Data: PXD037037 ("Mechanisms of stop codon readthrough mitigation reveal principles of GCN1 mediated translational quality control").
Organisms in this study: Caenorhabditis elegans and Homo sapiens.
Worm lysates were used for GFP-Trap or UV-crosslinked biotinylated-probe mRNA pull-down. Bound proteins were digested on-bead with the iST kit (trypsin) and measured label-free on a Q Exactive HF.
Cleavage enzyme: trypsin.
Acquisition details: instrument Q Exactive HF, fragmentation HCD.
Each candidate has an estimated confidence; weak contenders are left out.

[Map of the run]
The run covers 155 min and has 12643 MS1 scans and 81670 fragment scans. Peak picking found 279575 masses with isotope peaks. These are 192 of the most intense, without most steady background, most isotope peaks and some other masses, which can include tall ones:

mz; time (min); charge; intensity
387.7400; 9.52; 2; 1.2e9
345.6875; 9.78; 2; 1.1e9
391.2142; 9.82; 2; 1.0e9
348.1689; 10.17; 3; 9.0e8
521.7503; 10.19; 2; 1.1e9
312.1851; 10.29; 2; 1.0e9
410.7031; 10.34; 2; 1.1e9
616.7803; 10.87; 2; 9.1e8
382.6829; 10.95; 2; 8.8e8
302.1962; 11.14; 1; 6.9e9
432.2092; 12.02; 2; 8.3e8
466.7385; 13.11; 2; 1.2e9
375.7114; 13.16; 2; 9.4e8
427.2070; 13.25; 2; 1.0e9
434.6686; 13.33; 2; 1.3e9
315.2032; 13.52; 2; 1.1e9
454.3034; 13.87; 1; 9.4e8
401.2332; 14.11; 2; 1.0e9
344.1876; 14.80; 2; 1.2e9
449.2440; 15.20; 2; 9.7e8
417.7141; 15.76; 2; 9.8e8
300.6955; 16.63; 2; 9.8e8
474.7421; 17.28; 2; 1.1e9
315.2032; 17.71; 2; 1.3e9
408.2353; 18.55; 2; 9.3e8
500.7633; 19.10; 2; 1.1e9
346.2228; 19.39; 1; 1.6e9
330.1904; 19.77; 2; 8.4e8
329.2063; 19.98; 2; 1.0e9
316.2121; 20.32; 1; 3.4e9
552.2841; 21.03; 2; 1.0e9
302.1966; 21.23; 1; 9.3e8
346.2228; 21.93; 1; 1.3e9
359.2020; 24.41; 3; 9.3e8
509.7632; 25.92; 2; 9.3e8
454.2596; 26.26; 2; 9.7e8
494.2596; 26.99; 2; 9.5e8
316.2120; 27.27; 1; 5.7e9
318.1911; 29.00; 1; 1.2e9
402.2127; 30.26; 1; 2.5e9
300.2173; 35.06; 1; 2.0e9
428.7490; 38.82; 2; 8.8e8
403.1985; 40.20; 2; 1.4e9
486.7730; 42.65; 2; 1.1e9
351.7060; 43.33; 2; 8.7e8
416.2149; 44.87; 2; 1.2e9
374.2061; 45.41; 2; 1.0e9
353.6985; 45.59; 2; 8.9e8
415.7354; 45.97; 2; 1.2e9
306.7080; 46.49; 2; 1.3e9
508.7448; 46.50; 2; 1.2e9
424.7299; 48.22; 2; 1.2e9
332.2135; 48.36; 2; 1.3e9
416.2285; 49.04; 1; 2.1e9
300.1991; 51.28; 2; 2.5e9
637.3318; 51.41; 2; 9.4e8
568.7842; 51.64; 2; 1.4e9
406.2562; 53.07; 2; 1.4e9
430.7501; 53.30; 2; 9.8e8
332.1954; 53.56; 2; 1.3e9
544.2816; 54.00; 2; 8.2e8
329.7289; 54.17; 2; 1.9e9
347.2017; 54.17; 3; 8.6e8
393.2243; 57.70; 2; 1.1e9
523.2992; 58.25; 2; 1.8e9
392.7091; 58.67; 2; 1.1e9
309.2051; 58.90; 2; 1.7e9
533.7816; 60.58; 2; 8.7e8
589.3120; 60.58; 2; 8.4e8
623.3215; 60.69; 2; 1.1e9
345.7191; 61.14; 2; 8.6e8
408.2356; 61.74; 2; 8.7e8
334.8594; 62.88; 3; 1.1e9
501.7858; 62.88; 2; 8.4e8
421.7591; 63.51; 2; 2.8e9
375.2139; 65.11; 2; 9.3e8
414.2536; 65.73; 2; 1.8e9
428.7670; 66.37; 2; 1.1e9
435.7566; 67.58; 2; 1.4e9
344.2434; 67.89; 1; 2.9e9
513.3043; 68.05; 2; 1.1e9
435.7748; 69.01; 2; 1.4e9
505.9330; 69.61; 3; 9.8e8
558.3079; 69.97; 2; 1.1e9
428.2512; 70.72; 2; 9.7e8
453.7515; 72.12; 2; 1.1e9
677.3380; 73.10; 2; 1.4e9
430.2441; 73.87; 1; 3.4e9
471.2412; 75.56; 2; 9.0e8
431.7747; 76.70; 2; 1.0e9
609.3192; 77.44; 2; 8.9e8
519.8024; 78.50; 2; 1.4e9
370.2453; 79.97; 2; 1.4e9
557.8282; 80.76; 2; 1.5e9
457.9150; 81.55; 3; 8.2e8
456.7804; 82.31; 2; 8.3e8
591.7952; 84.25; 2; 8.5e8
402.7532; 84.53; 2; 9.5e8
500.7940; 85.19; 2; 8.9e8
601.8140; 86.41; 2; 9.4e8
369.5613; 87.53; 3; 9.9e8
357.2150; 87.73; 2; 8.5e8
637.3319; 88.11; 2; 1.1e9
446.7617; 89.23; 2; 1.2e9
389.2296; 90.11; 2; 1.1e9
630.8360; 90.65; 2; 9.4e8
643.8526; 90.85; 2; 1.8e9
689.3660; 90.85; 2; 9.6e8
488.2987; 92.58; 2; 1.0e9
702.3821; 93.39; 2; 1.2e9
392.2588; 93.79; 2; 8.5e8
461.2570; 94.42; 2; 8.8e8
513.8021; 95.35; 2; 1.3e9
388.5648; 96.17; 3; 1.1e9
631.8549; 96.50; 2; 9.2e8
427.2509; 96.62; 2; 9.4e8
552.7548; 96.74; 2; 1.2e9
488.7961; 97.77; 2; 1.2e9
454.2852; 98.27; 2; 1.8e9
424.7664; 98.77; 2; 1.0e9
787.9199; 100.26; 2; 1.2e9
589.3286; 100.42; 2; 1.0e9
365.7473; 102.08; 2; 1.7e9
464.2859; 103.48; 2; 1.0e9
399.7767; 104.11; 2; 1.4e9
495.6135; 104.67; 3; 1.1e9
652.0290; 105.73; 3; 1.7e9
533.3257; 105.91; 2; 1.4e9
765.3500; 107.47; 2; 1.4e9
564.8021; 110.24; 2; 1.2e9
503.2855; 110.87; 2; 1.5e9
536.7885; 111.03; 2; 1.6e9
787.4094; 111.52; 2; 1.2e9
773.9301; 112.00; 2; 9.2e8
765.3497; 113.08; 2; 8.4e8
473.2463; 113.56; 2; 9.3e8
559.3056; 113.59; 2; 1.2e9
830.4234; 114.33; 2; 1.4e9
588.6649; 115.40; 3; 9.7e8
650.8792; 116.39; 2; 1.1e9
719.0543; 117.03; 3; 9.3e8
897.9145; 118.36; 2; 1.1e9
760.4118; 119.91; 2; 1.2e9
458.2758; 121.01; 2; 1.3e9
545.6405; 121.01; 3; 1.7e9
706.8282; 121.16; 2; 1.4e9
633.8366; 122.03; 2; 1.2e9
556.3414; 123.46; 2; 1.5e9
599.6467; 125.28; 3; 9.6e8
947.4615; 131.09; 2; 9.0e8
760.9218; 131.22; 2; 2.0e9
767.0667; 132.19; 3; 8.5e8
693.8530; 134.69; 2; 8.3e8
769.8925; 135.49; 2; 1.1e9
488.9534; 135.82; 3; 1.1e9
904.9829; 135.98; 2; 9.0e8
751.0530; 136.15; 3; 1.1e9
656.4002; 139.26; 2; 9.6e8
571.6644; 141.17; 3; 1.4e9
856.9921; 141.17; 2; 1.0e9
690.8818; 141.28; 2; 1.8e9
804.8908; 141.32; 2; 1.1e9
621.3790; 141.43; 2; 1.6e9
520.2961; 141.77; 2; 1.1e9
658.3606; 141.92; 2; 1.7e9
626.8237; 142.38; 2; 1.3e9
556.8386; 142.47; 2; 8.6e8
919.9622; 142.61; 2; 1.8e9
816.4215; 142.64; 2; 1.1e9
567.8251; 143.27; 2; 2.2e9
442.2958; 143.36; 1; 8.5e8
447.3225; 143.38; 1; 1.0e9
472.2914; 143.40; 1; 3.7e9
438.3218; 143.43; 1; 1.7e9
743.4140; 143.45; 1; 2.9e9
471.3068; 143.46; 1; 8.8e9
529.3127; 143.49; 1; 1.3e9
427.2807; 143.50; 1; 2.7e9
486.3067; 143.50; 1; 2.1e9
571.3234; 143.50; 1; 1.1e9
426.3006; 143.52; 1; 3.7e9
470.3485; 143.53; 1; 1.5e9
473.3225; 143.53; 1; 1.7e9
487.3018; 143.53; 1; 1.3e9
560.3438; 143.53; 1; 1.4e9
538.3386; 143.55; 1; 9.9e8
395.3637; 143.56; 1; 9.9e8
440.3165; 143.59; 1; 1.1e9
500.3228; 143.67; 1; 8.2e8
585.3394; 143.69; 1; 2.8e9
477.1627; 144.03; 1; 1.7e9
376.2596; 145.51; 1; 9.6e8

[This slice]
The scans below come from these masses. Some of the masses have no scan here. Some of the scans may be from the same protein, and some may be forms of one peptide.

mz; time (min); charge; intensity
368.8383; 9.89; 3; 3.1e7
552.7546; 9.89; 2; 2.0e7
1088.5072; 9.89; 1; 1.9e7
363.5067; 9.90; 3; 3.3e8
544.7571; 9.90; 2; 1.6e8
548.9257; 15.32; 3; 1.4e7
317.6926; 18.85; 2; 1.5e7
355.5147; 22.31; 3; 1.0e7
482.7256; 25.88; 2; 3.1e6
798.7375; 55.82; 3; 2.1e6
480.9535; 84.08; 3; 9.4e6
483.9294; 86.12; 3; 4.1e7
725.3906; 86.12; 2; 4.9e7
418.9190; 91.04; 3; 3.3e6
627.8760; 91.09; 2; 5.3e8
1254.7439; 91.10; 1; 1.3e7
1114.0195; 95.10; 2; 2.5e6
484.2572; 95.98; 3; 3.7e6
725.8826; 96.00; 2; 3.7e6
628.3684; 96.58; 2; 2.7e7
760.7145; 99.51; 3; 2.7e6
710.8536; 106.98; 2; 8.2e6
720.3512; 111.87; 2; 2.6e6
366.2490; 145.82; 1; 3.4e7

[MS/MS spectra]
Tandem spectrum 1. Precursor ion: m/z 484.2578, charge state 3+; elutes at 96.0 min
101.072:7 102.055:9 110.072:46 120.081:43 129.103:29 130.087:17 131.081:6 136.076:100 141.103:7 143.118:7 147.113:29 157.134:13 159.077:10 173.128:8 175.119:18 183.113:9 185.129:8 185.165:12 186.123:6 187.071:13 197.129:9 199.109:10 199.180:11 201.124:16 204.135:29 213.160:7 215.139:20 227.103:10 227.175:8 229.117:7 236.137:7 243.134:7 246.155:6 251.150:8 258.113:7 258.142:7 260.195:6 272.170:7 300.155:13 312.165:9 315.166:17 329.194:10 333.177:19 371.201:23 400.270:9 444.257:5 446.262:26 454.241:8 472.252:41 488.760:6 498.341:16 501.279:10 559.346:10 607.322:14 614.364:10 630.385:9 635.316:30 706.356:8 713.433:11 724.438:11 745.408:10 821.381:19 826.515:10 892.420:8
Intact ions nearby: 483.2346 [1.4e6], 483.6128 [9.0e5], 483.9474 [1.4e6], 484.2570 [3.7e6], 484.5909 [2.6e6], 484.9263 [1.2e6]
Annotation: immonium E = 102.055 | y(1)-H2O = 129.103 | y(1)-NH3 = 130.087 | immonium Y = 136.076 | y(1) = 147.113 | internal AL-CO = 157.134 | internal AN[Deamidated]-CO = 159.077 | internal AL = 185.129 | y(2)-H2O = 186.123 | internal AN[Deamidated] = 187.071 | internal LL-CO = 199.180 | y(2) = 204.135 | internal LE-CO = 215.139 | internal LL = 227.175 | internal LE = 243.134 | internal N[Deamidated]AL = 300.155 | y(3)-H2O = 315.166 | y(3) = 333.177 | b(3) = 371.201 | a(4) = 444.257 | y(4) = 446.262 | b(4)-H2O = 454.241 | b(4) = 472.252 | y(5) = 559.346 | a(5) = 607.322 | y(6) = 630.385 | b(5) = 635.316 | b(6) = 706.356 | y(7) = 745.408 | b(7) = 821.381 | b(8) = 892.420
Top candidate: RVDTYAN[Deamidated]ALLEGK - 99%
Source protein: KASH (Klarsicht/ANC-1/Syne Homology) Domain Protein (kdp-1, Q95PZ1)

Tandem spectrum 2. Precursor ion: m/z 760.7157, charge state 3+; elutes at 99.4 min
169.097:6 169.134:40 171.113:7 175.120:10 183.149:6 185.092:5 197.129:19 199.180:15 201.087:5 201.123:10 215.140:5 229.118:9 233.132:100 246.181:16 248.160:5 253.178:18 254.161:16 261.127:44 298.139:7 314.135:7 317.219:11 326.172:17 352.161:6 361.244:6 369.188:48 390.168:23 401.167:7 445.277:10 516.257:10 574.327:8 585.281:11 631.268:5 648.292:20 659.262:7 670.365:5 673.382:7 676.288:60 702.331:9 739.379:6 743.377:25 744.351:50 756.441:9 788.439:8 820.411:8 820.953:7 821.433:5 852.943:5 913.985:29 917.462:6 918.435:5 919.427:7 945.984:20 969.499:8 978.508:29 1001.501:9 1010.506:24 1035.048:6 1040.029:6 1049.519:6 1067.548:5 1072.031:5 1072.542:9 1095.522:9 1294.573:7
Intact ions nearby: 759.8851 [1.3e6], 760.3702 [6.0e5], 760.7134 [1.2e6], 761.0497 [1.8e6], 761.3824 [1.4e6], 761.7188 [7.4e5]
Annotation: b(2)-CH4SO = 197.129 | a(2) = 233.132 | y(2) = 246.181 | b(2) = 261.127 | y(3) = 317.219 | b(3)-CH4SO = 326.172 | b(3) = 390.168 | y(4) = 445.277 | y(9)-H2O 2+ = 516.257 | y(5) = 574.327 | y(6) = 673.382 | precursor-CH4SO 3+ = 739.379 | y(14) 2+ = 788.439 | y(7) = 820.411 | y(15)-CH4SO 2+ = 820.953 | y(15) 2+ = 852.943 | y(17)-CH4SO 2+ = 913.985 | y(16) 2+ = 917.462 | b(16) 2+ = 918.435 | y(17) 2+ = 945.984 | y(18)-CH4SO 2+ = 978.508 | y(18)-H2O 2+ = 1001.501 | y(18) 2+ = 1010.506 | y(9) = 1049.519
Top candidate: M[Oxidation]LEGEETRVGLTQM[Oxidation]VEQAVK - 99%
Source protein: Intermediate filament protein ifb-1 (ifb-1, Q19289)

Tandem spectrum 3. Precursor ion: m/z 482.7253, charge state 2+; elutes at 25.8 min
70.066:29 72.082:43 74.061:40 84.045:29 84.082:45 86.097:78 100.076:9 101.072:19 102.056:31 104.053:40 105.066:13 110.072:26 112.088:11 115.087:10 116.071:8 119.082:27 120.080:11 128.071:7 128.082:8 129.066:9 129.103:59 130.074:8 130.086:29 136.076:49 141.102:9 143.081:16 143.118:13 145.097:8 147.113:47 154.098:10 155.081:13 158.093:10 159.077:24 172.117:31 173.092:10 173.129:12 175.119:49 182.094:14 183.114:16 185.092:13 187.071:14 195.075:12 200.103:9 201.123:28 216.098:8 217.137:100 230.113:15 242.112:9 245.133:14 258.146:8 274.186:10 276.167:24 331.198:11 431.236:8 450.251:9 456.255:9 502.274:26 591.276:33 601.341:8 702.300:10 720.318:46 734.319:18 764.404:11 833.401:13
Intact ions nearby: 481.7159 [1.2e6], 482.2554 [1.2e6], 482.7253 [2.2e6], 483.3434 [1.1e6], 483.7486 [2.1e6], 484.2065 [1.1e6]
Annotation: immonium T = 74.061 | immonium E-H2O = 84.045 | immonium L/I = 86.097 | immonium E = 102.056 | immonium M = 104.053 | immonium R-NH3 = 112.088 | y(1)-NH3 = 158.093 | y(1) = 175.119 | a(2) = 217.137 | b(2) = 245.133 | y(2) = 276.167 | y(5) = 591.276 | y(6)-H2O = 702.300 | y(6) = 720.318 | y(7) = 833.401
Top candidate: MLEGEETR - 98%
Source protein: Intermediate filament protein ifb-1 (ifb-1, Q19289)

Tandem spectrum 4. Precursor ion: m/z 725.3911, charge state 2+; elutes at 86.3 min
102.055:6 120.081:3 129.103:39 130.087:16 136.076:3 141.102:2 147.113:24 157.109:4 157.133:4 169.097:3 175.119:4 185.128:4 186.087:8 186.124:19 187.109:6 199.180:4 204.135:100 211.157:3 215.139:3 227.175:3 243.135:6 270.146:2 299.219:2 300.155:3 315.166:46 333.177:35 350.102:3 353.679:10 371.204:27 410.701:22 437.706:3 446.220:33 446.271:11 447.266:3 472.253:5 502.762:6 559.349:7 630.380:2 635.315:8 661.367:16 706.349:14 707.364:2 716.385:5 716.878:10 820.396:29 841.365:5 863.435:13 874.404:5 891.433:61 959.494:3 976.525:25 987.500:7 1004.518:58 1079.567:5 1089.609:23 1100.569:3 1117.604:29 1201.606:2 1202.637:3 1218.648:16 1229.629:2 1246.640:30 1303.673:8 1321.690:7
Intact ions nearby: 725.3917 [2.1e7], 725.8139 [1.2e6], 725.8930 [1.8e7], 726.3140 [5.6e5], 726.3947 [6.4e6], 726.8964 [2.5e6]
Against scan 1, this peptide measures about 0.98 Da lighter. Recurring here: that scan's b(4), b(5), b(6), y(1), y(2), y(3), y(5) and y(6). Shifted by that mass: scan 1's b(7) to 820.396, b(8) to 891.433.
Annotation: immonium E = 102.055 | y(1)-H2O = 129.103 | y(1)-NH3 = 130.087 | immonium Y = 136.076 | y(1) = 147.113 | internal AL-CO = 157.133 | internal AL = 185.128 | internal AN = 186.087 | y(2)-H2O = 186.124 | y(2)-NH3 = 187.109 | internal LL-CO = 199.180 | y(2) = 204.135 | internal LE-CO = 215.139 | internal LL = 227.175 | internal LE = 243.135 | internal LEG = 300.155 | y(3)-H2O = 315.166 | y(3) = 333.177 | b(6) 2+ = 353.679 | b(3) = 371.204 | b(7) 2+ = 410.701 | b(8)-NH3 2+ = 437.706 | b(8) 2+ = 446.220 | b(4) = 472.253 | b(9) 2+ = 502.762 | y(5) = 559.349 | y(6) = 630.380 | b(5) = 635.315 | b(6) = 706.349 | precursor-H2O 2+ = 716.385 | precursor-NH3 2+ = 716.878 | b(7) = 820.396 | a(8) = 863.435 | b(8)-NH3 = 874.404 | b(8) = 891.433 | a(9) = 976.525 | b(9) = 1004.518 | y(10) = 1079.567 | a(10) = 1089.609 | b(10)-NH3 = 1100.569 | b(10) = 1117.604 | a(11) = 1218.648 | b(11) = 1246.640 | b(12) = 1303.673
Top candidate: RVDTYANALLEGK - 99%
Source protein: KASH (Klarsicht/ANC-1/Syne Homology) Domain Protein (kdp-1, Q95PZ1)

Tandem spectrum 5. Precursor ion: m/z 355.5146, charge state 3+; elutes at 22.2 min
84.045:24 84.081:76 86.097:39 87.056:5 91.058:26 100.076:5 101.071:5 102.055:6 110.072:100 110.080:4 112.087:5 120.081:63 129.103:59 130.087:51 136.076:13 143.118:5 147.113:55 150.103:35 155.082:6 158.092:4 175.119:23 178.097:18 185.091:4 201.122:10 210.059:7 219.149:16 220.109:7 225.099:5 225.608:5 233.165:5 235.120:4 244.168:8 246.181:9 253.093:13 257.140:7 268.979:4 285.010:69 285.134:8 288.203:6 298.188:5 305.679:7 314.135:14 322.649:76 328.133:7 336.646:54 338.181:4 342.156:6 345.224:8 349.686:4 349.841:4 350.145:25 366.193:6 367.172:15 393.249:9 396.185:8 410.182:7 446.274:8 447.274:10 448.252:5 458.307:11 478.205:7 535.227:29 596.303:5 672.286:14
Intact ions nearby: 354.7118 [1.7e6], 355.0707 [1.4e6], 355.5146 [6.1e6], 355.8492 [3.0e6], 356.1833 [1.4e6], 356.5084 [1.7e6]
Annotation: immonium K-NH3 = 84.081 | immonium L/I = 86.097 | immonium H = 110.072 | immonium F = 120.081 | y(1)-H2O = 129.103 | y(1)-NH3 = 130.087 | y(1) = 147.113 | b(2) = 201.122 | y(2) = 246.181 | y(4)-NH3 2+ = 257.140 | b(6) 2+ = 336.646 | precursor-NH3 3+ = 349.841 | y(3) = 393.249 | b(7) 2+ = 410.182 | b(5) = 535.227 | b(6) = 672.286
Top candidate: LSC[Carbamidomethyl]SSHFVK - 75%
Source protein: Olfactory receptor 1L1 (OR1L1, Q8NH94, Homo sapiens), if the peptide is right

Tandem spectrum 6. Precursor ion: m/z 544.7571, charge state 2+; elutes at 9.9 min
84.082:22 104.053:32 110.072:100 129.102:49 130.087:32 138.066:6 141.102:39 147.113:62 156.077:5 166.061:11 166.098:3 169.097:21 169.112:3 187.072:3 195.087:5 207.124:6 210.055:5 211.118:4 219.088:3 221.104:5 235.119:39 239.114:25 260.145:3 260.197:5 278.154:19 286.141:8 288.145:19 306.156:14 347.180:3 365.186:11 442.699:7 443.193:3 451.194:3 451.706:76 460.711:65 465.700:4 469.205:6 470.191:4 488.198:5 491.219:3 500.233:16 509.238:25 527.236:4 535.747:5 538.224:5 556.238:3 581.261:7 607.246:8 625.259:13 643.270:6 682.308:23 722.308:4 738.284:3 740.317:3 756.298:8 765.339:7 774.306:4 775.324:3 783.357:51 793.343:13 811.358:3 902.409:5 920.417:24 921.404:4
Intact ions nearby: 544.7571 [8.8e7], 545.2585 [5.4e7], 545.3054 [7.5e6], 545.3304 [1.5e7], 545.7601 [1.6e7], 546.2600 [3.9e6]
Annotation: immonium K-NH3 = 84.082 | immonium M = 104.053 | immonium H = 110.072 | y(1)-H2O = 129.102 | y(1)-NH3 = 130.087 | a(2) = 141.102 | y(1) = 147.113 | b(2) = 169.097 | internal PH-CO = 207.124 | internal HT-CO = 211.118 | internal HT-H2O = 221.104 | internal PH = 235.119 | internal HT = 239.114 | y(2)-H2O = 260.145 | y(2) = 278.154 | b(3)-H2O = 288.145 | b(3) = 306.156 | y(3) = 365.186 | y(8)-H2O 2+ = 451.706 | y(8) 2+ = 460.711 | internal HTTE = 469.205 | y(9)-H2O 2+ = 500.233 | y(9) 2+ = 509.238 | precursor-H2O 2+ = 535.747 | y(5) = 581.261 | y(6) = 682.308 | y(7)-H2O = 765.339 | y(7) = 783.357 | b(8)-H2O = 793.343 | b(8) = 811.358 | y(8)-H2O = 902.409 | y(8) = 920.417
Top candidate: APHTTESSMK - 99%
Source protein: Large ribosomal subunit protein uL23B (rpl-23A.2, Q20647)

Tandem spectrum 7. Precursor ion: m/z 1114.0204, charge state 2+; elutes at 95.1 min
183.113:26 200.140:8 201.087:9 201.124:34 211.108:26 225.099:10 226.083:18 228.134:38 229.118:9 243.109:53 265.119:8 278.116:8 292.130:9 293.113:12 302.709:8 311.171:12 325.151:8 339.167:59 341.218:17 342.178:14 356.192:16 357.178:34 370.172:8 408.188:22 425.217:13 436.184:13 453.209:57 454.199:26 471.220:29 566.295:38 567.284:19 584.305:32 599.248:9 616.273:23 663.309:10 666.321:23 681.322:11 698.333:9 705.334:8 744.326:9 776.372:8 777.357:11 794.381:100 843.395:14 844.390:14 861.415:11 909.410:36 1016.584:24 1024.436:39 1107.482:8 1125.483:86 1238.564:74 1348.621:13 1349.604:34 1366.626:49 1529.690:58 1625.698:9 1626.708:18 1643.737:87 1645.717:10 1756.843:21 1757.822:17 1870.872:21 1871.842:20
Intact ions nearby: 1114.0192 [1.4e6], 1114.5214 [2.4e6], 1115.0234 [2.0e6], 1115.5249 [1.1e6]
Annotation: internal VQ-CO = 200.140 | y(2)-H2O = 201.087 | a(2) = 201.124 | b(2)-H2O = 211.108 | internal VQ = 228.134 | b(2) = 229.118 | internal QN = 243.109 | internal YE-CO = 265.119 | internal NY = 278.116 | internal YQ = 292.130 | internal YE = 293.113 | b(3)-H2O = 339.167 | internal VQN = 342.178 | internal QNL = 356.192 | b(3) = 357.178 | b(4)-H2O = 453.209 | b(4)-NH3 = 454.199 | b(4) = 471.220 | b(5)-H2O = 566.295 | b(5)-NH3 = 567.284 | b(5) = 584.305 | y(5) = 666.321 | b(6)-NH3 = 681.322 | y(6)-H2O = 776.372 | y(6)-NH3 = 777.357 | y(6) = 794.381 | b(7)-H2O = 843.395 | b(7)-NH3 = 844.390 | b(7) = 861.415 | y(7) = 909.410 | y(8) = 1024.436 | y(9)-H2O = 1107.482 | y(9) = 1125.483 | y(10) = 1238.564 | y(11)-H2O = 1348.621 | y(11)-NH3 = 1349.604 | y(11) = 1366.626 | y(12) = 1529.690 | y(13)-NH3 = 1626.708 | y(13) = 1643.737 | y(15) = 1870.872
Top candidate: EVQNLNYQLTDDQRQYEA - 99%
Source protein: Intermediate filament protein ifb-1 (ifb-1, Q19289)

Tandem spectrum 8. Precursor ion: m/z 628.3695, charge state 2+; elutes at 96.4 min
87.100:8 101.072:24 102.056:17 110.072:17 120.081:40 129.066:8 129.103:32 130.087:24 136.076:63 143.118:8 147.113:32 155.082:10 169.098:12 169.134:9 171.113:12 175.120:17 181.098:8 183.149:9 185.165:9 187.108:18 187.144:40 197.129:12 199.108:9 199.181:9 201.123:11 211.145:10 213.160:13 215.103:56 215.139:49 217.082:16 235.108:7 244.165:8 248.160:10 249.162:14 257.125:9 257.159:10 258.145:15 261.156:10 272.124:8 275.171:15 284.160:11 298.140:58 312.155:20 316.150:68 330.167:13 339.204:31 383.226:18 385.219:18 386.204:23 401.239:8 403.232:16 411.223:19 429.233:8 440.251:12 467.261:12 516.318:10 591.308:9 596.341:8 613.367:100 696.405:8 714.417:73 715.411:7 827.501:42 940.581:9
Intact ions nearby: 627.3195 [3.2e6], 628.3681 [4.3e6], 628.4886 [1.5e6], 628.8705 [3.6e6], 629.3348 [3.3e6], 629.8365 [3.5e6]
Annotation: immonium Q = 101.072 | y(1)-H2O = 129.103 | y(1)-NH3 = 130.087 | y(1) = 147.113 | internal TP-CO = 171.113 | internal TP-H2O = 181.098 | internal PL-CO = 183.149 | a(2) = 187.108 | internal TL-CO = 187.144 | internal TL-H2O = 197.129 | internal TP = 199.108 | internal PL = 211.145 | b(2) = 215.103 | internal TL = 215.139 | internal N[Deamidated]T = 217.082 | internal QQ = 257.125 | y(2)-H2O = 257.159 | y(2)-NH3 = 258.145 | y(2) = 275.171 | b(3)-H2O = 298.140 | internal N[Deamidated]TL-H2O = 312.155 | b(3) = 316.150 | internal N[Deamidated]TL = 330.167 | internal PLQ = 339.204 | y(3)-H2O = 385.219 | y(3)-NH3 = 386.204 | a(4) = 401.239 | y(3) = 403.232 | b(4)-H2O = 411.223 | b(4) = 429.233 | internal TPLQ = 440.251 | internal PLQQ = 467.261 | y(4) = 516.318 | y(5)-NH3 = 596.341 | y(5) = 613.367 | y(6)-H2O = 696.405 | y(6) = 714.417 | y(7) = 827.501 | y(8) = 940.581
Top candidate: VN[Deamidated]TLITPLQQK - 99%
Source protein: Large ribosomal subunit protein uL23B (rpl-23A.2, Q20647) (or a close relative)

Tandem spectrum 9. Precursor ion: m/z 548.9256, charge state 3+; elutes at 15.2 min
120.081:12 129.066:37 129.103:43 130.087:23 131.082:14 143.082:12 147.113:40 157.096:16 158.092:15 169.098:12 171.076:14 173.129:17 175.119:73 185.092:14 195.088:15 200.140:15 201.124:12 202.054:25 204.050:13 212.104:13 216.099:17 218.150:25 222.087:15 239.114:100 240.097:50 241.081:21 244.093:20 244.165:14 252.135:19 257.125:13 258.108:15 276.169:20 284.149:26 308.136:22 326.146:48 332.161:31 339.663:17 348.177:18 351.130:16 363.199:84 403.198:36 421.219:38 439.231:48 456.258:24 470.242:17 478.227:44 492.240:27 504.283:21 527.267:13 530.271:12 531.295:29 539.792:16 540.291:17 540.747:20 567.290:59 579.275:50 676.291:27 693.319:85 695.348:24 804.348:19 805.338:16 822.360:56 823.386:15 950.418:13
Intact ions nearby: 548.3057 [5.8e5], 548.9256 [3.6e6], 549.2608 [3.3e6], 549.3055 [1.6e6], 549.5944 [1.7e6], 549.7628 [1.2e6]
Annotation: y(1)-NH3 = 158.092 | internal SL-CO = 173.129 | y(1) = 175.119 | internal SL = 201.124 | internal NT = 216.099 | b(2) = 239.114 | internal QE-H2O = 240.097 | internal EN = 244.093 | internal QQ = 257.125 | internal QE = 258.108 | y(2) = 276.169 | b(5) 2+ = 284.149 | b(3)-H2O = 308.136 | b(3) = 326.146 | b(6)-NH3 2+ = 339.663 | b(6) 2+ = 348.177 | y(3) = 363.199 | b(7)-H2O 2+ = 403.198 | b(4)-H2O = 421.219 | b(4) = 439.231 | y(4) = 478.227 | b(5) = 567.290 | y(5) = 579.275 | y(6)-NH3 = 676.291 | y(6) = 693.319 | b(6) = 695.348 | y(7)-H2O = 804.348 | y(7)-NH3 = 805.338 | y(7) = 822.360 | y(8) = 950.418
Top candidate: THSLQQQENTDSTR - 99%
Source protein: Intermediate filament protein ifb-1 (ifb-1, Q19289)

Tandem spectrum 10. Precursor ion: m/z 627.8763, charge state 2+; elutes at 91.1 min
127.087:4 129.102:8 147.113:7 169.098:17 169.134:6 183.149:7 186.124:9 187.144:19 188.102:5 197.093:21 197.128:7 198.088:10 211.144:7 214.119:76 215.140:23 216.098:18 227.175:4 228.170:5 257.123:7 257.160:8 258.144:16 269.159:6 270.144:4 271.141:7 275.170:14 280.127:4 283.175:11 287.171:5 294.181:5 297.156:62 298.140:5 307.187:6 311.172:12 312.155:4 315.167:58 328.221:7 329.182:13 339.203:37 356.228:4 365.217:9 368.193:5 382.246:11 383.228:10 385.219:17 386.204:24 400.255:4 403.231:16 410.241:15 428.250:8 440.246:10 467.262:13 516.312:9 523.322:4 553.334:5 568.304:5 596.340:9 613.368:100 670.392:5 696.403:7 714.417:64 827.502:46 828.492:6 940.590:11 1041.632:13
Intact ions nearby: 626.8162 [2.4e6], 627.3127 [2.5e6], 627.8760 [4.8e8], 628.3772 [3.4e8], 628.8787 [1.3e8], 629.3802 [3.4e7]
Relative to scan 8, the neutral mass is about 0.99 Da lighter. Shared peaks include that scan's y(1), y(2), y(3), y(4), y(5), y(6), y(7) and y(8). Moved by the same mass: that scan's b(2) to 214.119, b(3) to 315.167, b(4) to 428.250.
Annotation: y(1)-H2O = 129.102 | y(1) = 147.113 | internal PL-CO = 183.149 | a(2) = 186.124 | internal TL-CO = 187.144 | internal NT-CO = 188.102 | b(2)-NH3 = 197.093 | internal TL-H2O = 197.128 | internal NT-H2O = 198.088 | internal PL = 211.144 | b(2) = 214.119 | internal TL = 215.140 | internal NT = 216.098 | internal LI = 227.175 | internal QQ = 257.123 | y(2)-H2O = 257.160 | y(2)-NH3 = 258.144 | y(2) = 275.170 | a(3) = 287.171 | b(3)-H2O = 297.156 | b(3)-NH3 = 298.140 | y(5) 2+ = 307.187 | internal NTL-H2O = 311.172 | b(3) = 315.167 | internal TLI = 328.221 | internal NTL = 329.182 | internal PLQ = 339.203 | y(3)-H2O = 385.219 | y(3)-NH3 = 386.204 | a(4) = 400.255 | y(3) = 403.231 | b(4)-H2O = 410.241 | b(4) = 428.250 | internal PLQQ = 467.262 | y(4) = 516.312 | b(5)-H2O = 523.322 | y(5)-NH3 = 596.340 | y(5) = 613.368 | y(6)-H2O = 696.403 | y(6) = 714.417 | y(7) = 827.502 | y(8) = 940.590 | y(9) = 1041.632
Top candidate: VNTLITPLQQK - 99%
Source protein: Large ribosomal subunit protein uL23B (rpl-23A.2, Q20647) (or a close relative)

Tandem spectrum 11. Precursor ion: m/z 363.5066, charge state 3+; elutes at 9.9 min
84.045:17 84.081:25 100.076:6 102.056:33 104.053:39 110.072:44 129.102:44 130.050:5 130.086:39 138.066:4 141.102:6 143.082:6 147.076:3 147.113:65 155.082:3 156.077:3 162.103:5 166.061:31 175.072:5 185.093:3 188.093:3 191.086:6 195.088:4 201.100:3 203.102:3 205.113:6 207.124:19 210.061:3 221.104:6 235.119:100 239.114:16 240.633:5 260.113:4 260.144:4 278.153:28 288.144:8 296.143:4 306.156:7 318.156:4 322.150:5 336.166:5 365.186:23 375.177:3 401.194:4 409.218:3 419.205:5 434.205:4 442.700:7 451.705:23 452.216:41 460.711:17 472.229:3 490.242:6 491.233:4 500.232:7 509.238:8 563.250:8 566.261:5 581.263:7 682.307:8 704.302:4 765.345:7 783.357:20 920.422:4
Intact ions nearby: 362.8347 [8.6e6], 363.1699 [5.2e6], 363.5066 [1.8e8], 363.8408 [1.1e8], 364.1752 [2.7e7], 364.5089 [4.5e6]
Same neutral mass as scan 6, in a different charge state and at about the same time. Recurring here: that scan's y(2), y(3), y(5), y(6), y(7), y(8), y(8) 2+ and y(9) 2+.
Annotation: immonium E-H2O = 84.045 | immonium K-NH3 = 84.081 | immonium E = 102.056 | immonium M = 104.053 | immonium H = 110.072 | y(1)-H2O = 129.102 | y(1)-NH3 = 130.086 | a(2) = 141.102 | internal SS-CO = 147.076 | y(1) = 147.113 | internal SS = 175.072 | internal TT-H2O = 185.093 | internal TT = 203.102 | internal PH-CO = 207.124 | internal HT-H2O = 221.104 | internal PH = 235.119 | internal HT = 239.114 | y(2)-H2O = 260.144 | y(2) = 278.153 | b(3)-H2O = 288.144 | b(3) = 306.156 | internal PHT-H2O = 318.156 | internal PHT = 336.166 | y(3) = 365.186 | y(4)-H2O = 434.205 | y(8)-H2O 2+ = 451.705 | y(4) = 452.216 | y(8) 2+ = 460.711 | b(5)-H2O = 490.242 | y(9)-H2O 2+ = 500.232 | y(9) 2+ = 509.238 | y(5)-H2O = 563.250 | internal PHTTE = 566.261 | y(5) = 581.263 | y(6) = 682.307 | y(7)-H2O = 765.345 | y(7) = 783.357 | y(8) = 920.422
Top candidate: APHTTESSMK - 99%
Source protein: Large ribosomal subunit protein uL23B (rpl-23A.2, Q20647)

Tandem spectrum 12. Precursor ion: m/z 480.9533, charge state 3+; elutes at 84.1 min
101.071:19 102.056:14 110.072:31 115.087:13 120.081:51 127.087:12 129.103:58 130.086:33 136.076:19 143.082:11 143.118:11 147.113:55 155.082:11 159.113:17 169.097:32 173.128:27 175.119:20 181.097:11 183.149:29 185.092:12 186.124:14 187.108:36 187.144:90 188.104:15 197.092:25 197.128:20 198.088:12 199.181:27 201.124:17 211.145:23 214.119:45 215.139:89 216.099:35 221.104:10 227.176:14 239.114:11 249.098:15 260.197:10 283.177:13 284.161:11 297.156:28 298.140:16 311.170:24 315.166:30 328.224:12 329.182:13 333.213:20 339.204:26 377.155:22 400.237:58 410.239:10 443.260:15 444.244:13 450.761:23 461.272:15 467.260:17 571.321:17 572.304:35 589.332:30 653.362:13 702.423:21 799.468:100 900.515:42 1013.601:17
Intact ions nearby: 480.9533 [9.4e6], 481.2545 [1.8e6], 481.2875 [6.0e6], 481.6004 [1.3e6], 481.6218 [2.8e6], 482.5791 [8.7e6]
Compared with scan 10, the neutral mass is about 186.10 Da heavier. Recurring here: scan 10's b(2), b(3) and y(1). Shifted by that mass, divided by the ion's charge: scan 10's y(2) to 461.272 (y(3) here), y(3) to 589.332 (y(4) here), y(5) to 799.468 (y(6) here), y(5) 2+ to 400.237 (y(6) 2+ here), y(6) to 900.515 (y(7) here).
Annotation: immonium Q = 101.071 | y(1)-H2O = 129.103 | y(1)-NH3 = 130.086 | y(1) = 147.113 | a(2) = 186.124 | b(2)-NH3 = 197.092 | b(2) = 214.119 | b(3)-H2O = 297.156 | b(3)-NH3 = 298.140 | internal NTL-H2O = 311.170 | b(3) = 315.166 | internal TLI = 328.224 | internal NTL = 329.182 | y(2) = 333.213 | internal PLQ = 339.204 | y(6) 2+ = 400.237 | b(4)-H2O = 410.239 | y(3)-H2O = 443.260 | y(3)-NH3 = 444.244 | y(7) 2+ = 450.761 | y(3) = 461.272 | internal PLQQ = 467.260 | y(4)-H2O = 571.321 | y(4)-NH3 = 572.304 | y(4) = 589.332 | internal PLQQK[Carboxymethyl] = 653.362 | y(6) = 799.468 | y(7) = 900.515 | y(8) = 1013.601
Top candidate: VNTLITPLQQK[Carboxymethyl]K - 75%
Source protein: Large ribosomal subunit protein uL23B (rpl-23A.2, Q20647) (or a close relative), if the peptide is right

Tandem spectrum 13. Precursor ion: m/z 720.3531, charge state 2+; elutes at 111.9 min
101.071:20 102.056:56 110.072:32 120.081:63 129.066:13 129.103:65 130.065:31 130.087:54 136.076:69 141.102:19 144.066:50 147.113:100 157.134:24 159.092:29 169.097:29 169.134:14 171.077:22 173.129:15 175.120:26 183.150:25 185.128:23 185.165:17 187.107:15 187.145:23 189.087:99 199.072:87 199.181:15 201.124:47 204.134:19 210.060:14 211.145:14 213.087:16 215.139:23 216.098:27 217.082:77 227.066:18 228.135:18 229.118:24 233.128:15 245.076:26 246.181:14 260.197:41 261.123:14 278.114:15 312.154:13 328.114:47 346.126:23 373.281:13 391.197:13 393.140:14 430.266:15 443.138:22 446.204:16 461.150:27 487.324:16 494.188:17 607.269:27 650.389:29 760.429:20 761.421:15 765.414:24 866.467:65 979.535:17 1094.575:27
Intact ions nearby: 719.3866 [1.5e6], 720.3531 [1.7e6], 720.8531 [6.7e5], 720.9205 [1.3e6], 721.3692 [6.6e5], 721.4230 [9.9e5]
Annotation: immonium E = 102.056 | y(1)-H2O = 129.103 | y(1)-NH3 = 130.087 | immonium Y = 136.076 | y(1) = 147.113 | internal LT-CO = 187.145 | a(2) = 189.087 | b(2)-H2O = 199.072 | internal DL-CO = 201.124 | internal LT = 215.139 | b(2) = 217.082 | internal ED-H2O = 227.066 | internal NL = 228.135 | internal DL = 229.118 | internal ED = 245.076 | y(2) = 260.197 | internal YN = 278.114 | b(3)-H2O = 328.114 | b(3) = 346.126 | y(3) = 373.281 | internal YNL = 391.197 | internal DYN = 393.140 | b(4)-H2O = 443.138 | b(4) = 461.150 | y(4) = 487.324 | internal TDYN = 494.188 | y(5) = 650.389 | y(6) = 765.414 | y(7) = 866.467 | y(9) = 1094.575
Top candidate: DTEDLTDYNLIK - 99%
Source protein: Cytochrome c oxidase assembly protein COX16 homolog, mitochondrial (cox-16, A0A1N7SYS3)

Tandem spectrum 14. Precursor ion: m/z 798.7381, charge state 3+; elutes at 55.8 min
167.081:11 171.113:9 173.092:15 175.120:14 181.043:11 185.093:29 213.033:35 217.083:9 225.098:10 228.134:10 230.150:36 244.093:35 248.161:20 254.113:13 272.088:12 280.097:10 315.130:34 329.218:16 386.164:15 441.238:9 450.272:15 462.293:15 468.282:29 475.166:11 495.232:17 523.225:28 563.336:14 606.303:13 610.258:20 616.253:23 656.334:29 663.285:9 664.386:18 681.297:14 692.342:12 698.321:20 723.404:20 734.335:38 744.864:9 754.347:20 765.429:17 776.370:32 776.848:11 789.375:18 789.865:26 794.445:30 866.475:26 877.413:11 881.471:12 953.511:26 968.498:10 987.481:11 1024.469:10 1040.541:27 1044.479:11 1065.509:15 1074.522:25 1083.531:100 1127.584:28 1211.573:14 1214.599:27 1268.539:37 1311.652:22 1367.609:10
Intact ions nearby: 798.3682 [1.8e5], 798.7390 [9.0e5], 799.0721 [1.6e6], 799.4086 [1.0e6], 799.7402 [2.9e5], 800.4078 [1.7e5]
Annotation: internal PS-H2O = 167.081 | internal PS = 185.093 | y(2)-H2O = 230.150 | y(2) = 248.161 | b(9) 2+ = 441.238 | b(4)-H2O = 450.272 | y(4) = 462.293 | b(4) = 468.282 | y(5) = 563.336 | y(13) 2+ = 656.334 | y(6) = 664.386 | b(7) = 723.404 | y(7) = 765.429 | b(8) = 794.445 | y(8) = 866.475 | b(9) = 881.471 | y(9) = 953.511 | b(10) = 968.498 | y(10) = 1040.541 | b(11)-H2O = 1065.509 | b(11) = 1083.531 | y(11) = 1127.584 | y(12) = 1214.599 | y(13) = 1311.652
Top candidate: KPLEPSAASSDPSSSSTTTTTITK - 99%
Source protein: RRM domain-containing protein (CELE_H05C05.1, H2L0A8)

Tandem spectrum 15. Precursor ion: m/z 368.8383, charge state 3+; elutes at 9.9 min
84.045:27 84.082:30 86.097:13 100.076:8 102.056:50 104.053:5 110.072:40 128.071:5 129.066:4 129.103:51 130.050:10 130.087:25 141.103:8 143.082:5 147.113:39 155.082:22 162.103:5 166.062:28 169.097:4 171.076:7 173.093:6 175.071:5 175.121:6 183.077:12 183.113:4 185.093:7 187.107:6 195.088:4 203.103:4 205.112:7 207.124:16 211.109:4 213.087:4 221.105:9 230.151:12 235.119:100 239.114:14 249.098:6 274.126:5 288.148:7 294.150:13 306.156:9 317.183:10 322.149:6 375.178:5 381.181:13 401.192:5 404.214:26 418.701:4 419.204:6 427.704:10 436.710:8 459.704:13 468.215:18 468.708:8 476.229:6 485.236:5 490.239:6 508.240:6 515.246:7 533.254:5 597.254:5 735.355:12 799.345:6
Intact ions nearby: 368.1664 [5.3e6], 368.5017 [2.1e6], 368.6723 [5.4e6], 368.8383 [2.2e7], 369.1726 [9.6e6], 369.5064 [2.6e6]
Against scan 6, this peptide measures about 15.99 Da heavier. Recurring here: that scan's b(2), b(3) and y(1). Moved by the same mass, divided by the ion's charge: scan 6's y(2) to 294.150, y(3) to 381.181, y(5) to 597.254, y(7) to 799.345, y(8) 2+ to 468.708.
Annotation: immonium E-H2O = 84.045 | immonium K-NH3 = 84.082 | immonium E = 102.056 | immonium M = 104.053 | immonium H = 110.072 | y(1)-H2O = 129.103 | y(1)-NH3 = 130.087 | a(2) = 141.103 | y(1) = 147.113 | b(2) = 169.097 | y(2)-CH4SO = 230.151 | b(3)-H2O = 288.148 | y(2) = 294.150 | b(3) = 306.156 | y(3)-CH4SO = 317.183 | y(3) = 381.181 | y(4)-CH4SO = 404.214 | y(8)-CH4SO 2+ = 436.710 | y(8)-H2O 2+ = 459.704 | y(4) = 468.215 | y(8) 2+ = 468.708 | b(5)-H2O = 490.239 | y(5)-CH4SO = 533.254 | y(5) = 597.254 | y(7)-CH4SO = 735.355 | y(7) = 799.345
Top candidate: APHTTESSM[Oxidation]K - 99%
Source protein: Large ribosomal subunit protein uL23B (rpl-23A.2, Q20647)

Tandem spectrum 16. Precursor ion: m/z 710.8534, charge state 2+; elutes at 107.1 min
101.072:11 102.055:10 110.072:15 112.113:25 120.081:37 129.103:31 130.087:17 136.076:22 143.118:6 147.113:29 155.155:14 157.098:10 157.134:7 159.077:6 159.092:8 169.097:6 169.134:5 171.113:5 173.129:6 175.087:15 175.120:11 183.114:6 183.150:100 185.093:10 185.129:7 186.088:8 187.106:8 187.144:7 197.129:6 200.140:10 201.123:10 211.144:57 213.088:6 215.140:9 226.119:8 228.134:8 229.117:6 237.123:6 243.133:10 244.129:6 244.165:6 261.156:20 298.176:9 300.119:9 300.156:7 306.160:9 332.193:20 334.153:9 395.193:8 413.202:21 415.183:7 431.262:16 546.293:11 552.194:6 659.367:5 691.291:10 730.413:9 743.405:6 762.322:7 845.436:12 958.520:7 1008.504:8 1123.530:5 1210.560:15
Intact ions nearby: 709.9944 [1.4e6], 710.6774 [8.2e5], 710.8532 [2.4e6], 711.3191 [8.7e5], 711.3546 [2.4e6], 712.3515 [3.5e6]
Annotation: a(1) = 112.113 | y(1)-H2O = 129.103 | y(1)-NH3 = 130.087 | immonium Y = 136.076 | internal VA-CO = 143.118 | y(1) = 147.113 | internal AL-CO = 157.134 | internal AS = 159.077 | internal VA = 171.113 | a(2) = 183.150 | internal AL = 185.129 | internal AN = 186.088 | internal LD-CO = 201.123 | b(2) = 211.144 | internal LD = 229.117 | y(2)-NH3 = 244.129 | y(2) = 261.156 | b(3) = 298.176 | internal DAL = 300.156 | y(3) = 332.193 | b(4)-H2O = 395.193 | b(4) = 413.202 | internal DALD = 415.183 | y(4) = 431.262 | y(5) = 546.293 | y(6) = 659.367 | b(6) = 691.291 | y(7) = 730.413 | b(7) = 762.322 | y(8) = 845.436 | y(9) = 1008.504 | y(10) = 1123.530 | y(11) = 1210.560
Top candidate: [Delta:H(2)C(2)]-LASDYDALDVANK - 85%
Source protein: Large ribosomal subunit protein uL23B (rpl-23A.2, Q20647)

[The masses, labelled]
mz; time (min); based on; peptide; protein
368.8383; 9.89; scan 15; APHTTESSM[Oxidation]K; rpl-23A.2
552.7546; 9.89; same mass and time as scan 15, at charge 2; APHTTESSM[Oxidation]K; rpl-23A.2
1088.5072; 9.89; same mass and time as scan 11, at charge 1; APHTTESSMK; rpl-23A.2
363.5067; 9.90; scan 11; APHTTESSMK; rpl-23A.2
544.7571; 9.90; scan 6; APHTTESSMK; rpl-23A.2
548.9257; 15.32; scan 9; THSLQQQENTDSTR; ifb-1
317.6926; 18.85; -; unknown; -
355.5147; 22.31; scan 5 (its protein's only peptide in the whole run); LSC[Carbamidomethyl]SSHFVK (uncertain); OR1L1, if the peptide is right (rests on one peptide)
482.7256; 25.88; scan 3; MLEGEETR; ifb-1
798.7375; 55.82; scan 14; KPLEPSAASSDPSSSSTTTTTITK; RRM domain-containing protein (H2L0A8)
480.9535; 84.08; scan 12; VNTLITPLQQK[Carboxymethyl]K (uncertain); rpl-23A.2 (or a close relative), if the peptide is right
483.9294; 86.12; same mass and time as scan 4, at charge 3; RVDTYANALLEGK; kdp-1
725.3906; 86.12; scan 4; RVDTYANALLEGK; kdp-1
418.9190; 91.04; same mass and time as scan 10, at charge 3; VNTLITPLQQK; rpl-23A.2 (or a close relative)
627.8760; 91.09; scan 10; VNTLITPLQQK; rpl-23A.2 (or a close relative)
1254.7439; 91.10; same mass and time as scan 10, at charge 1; VNTLITPLQQK; rpl-23A.2 (or a close relative)
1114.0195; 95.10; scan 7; EVQNLNYQLTDDQRQYEA; ifb-1
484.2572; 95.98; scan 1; RVDTYAN[Deamidated]ALLEGK; kdp-1
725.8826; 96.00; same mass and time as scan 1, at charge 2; RVDTYAN[Deamidated]ALLEGK; kdp-1
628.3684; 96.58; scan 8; VN[Deamidated]TLITPLQQK; rpl-23A.2 (or a close relative)
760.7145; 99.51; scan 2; M[Oxidation]LEGEETRVGLTQM[Oxidation]VEQAVK; ifb-1
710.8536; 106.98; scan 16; [Delta:H(2)C(2)]-LASDYDALDVANK; rpl-23A.2
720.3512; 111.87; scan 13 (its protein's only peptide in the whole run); DTEDLTDYNLIK; cox-16 (rests on one peptide)
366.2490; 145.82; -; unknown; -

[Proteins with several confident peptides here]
- Scans 2, 3, 7 and 9: 4 peptides of Intermediate filament protein ifb-1 (ifb-1, Q19289). These scans cover residues 365-382 and 425-458 of its 589 residues.
- Scans 6, 8, 10, 11, 15 and 16: 3 peptides of Large ribosomal subunit protein uL23B (rpl-23A.2, Q20647). These scans cover residues 69-78, 114-124 and 130-142 of its 146 residues. 1 of the peptides could also come from a close relative. Scan 12 may belong here too.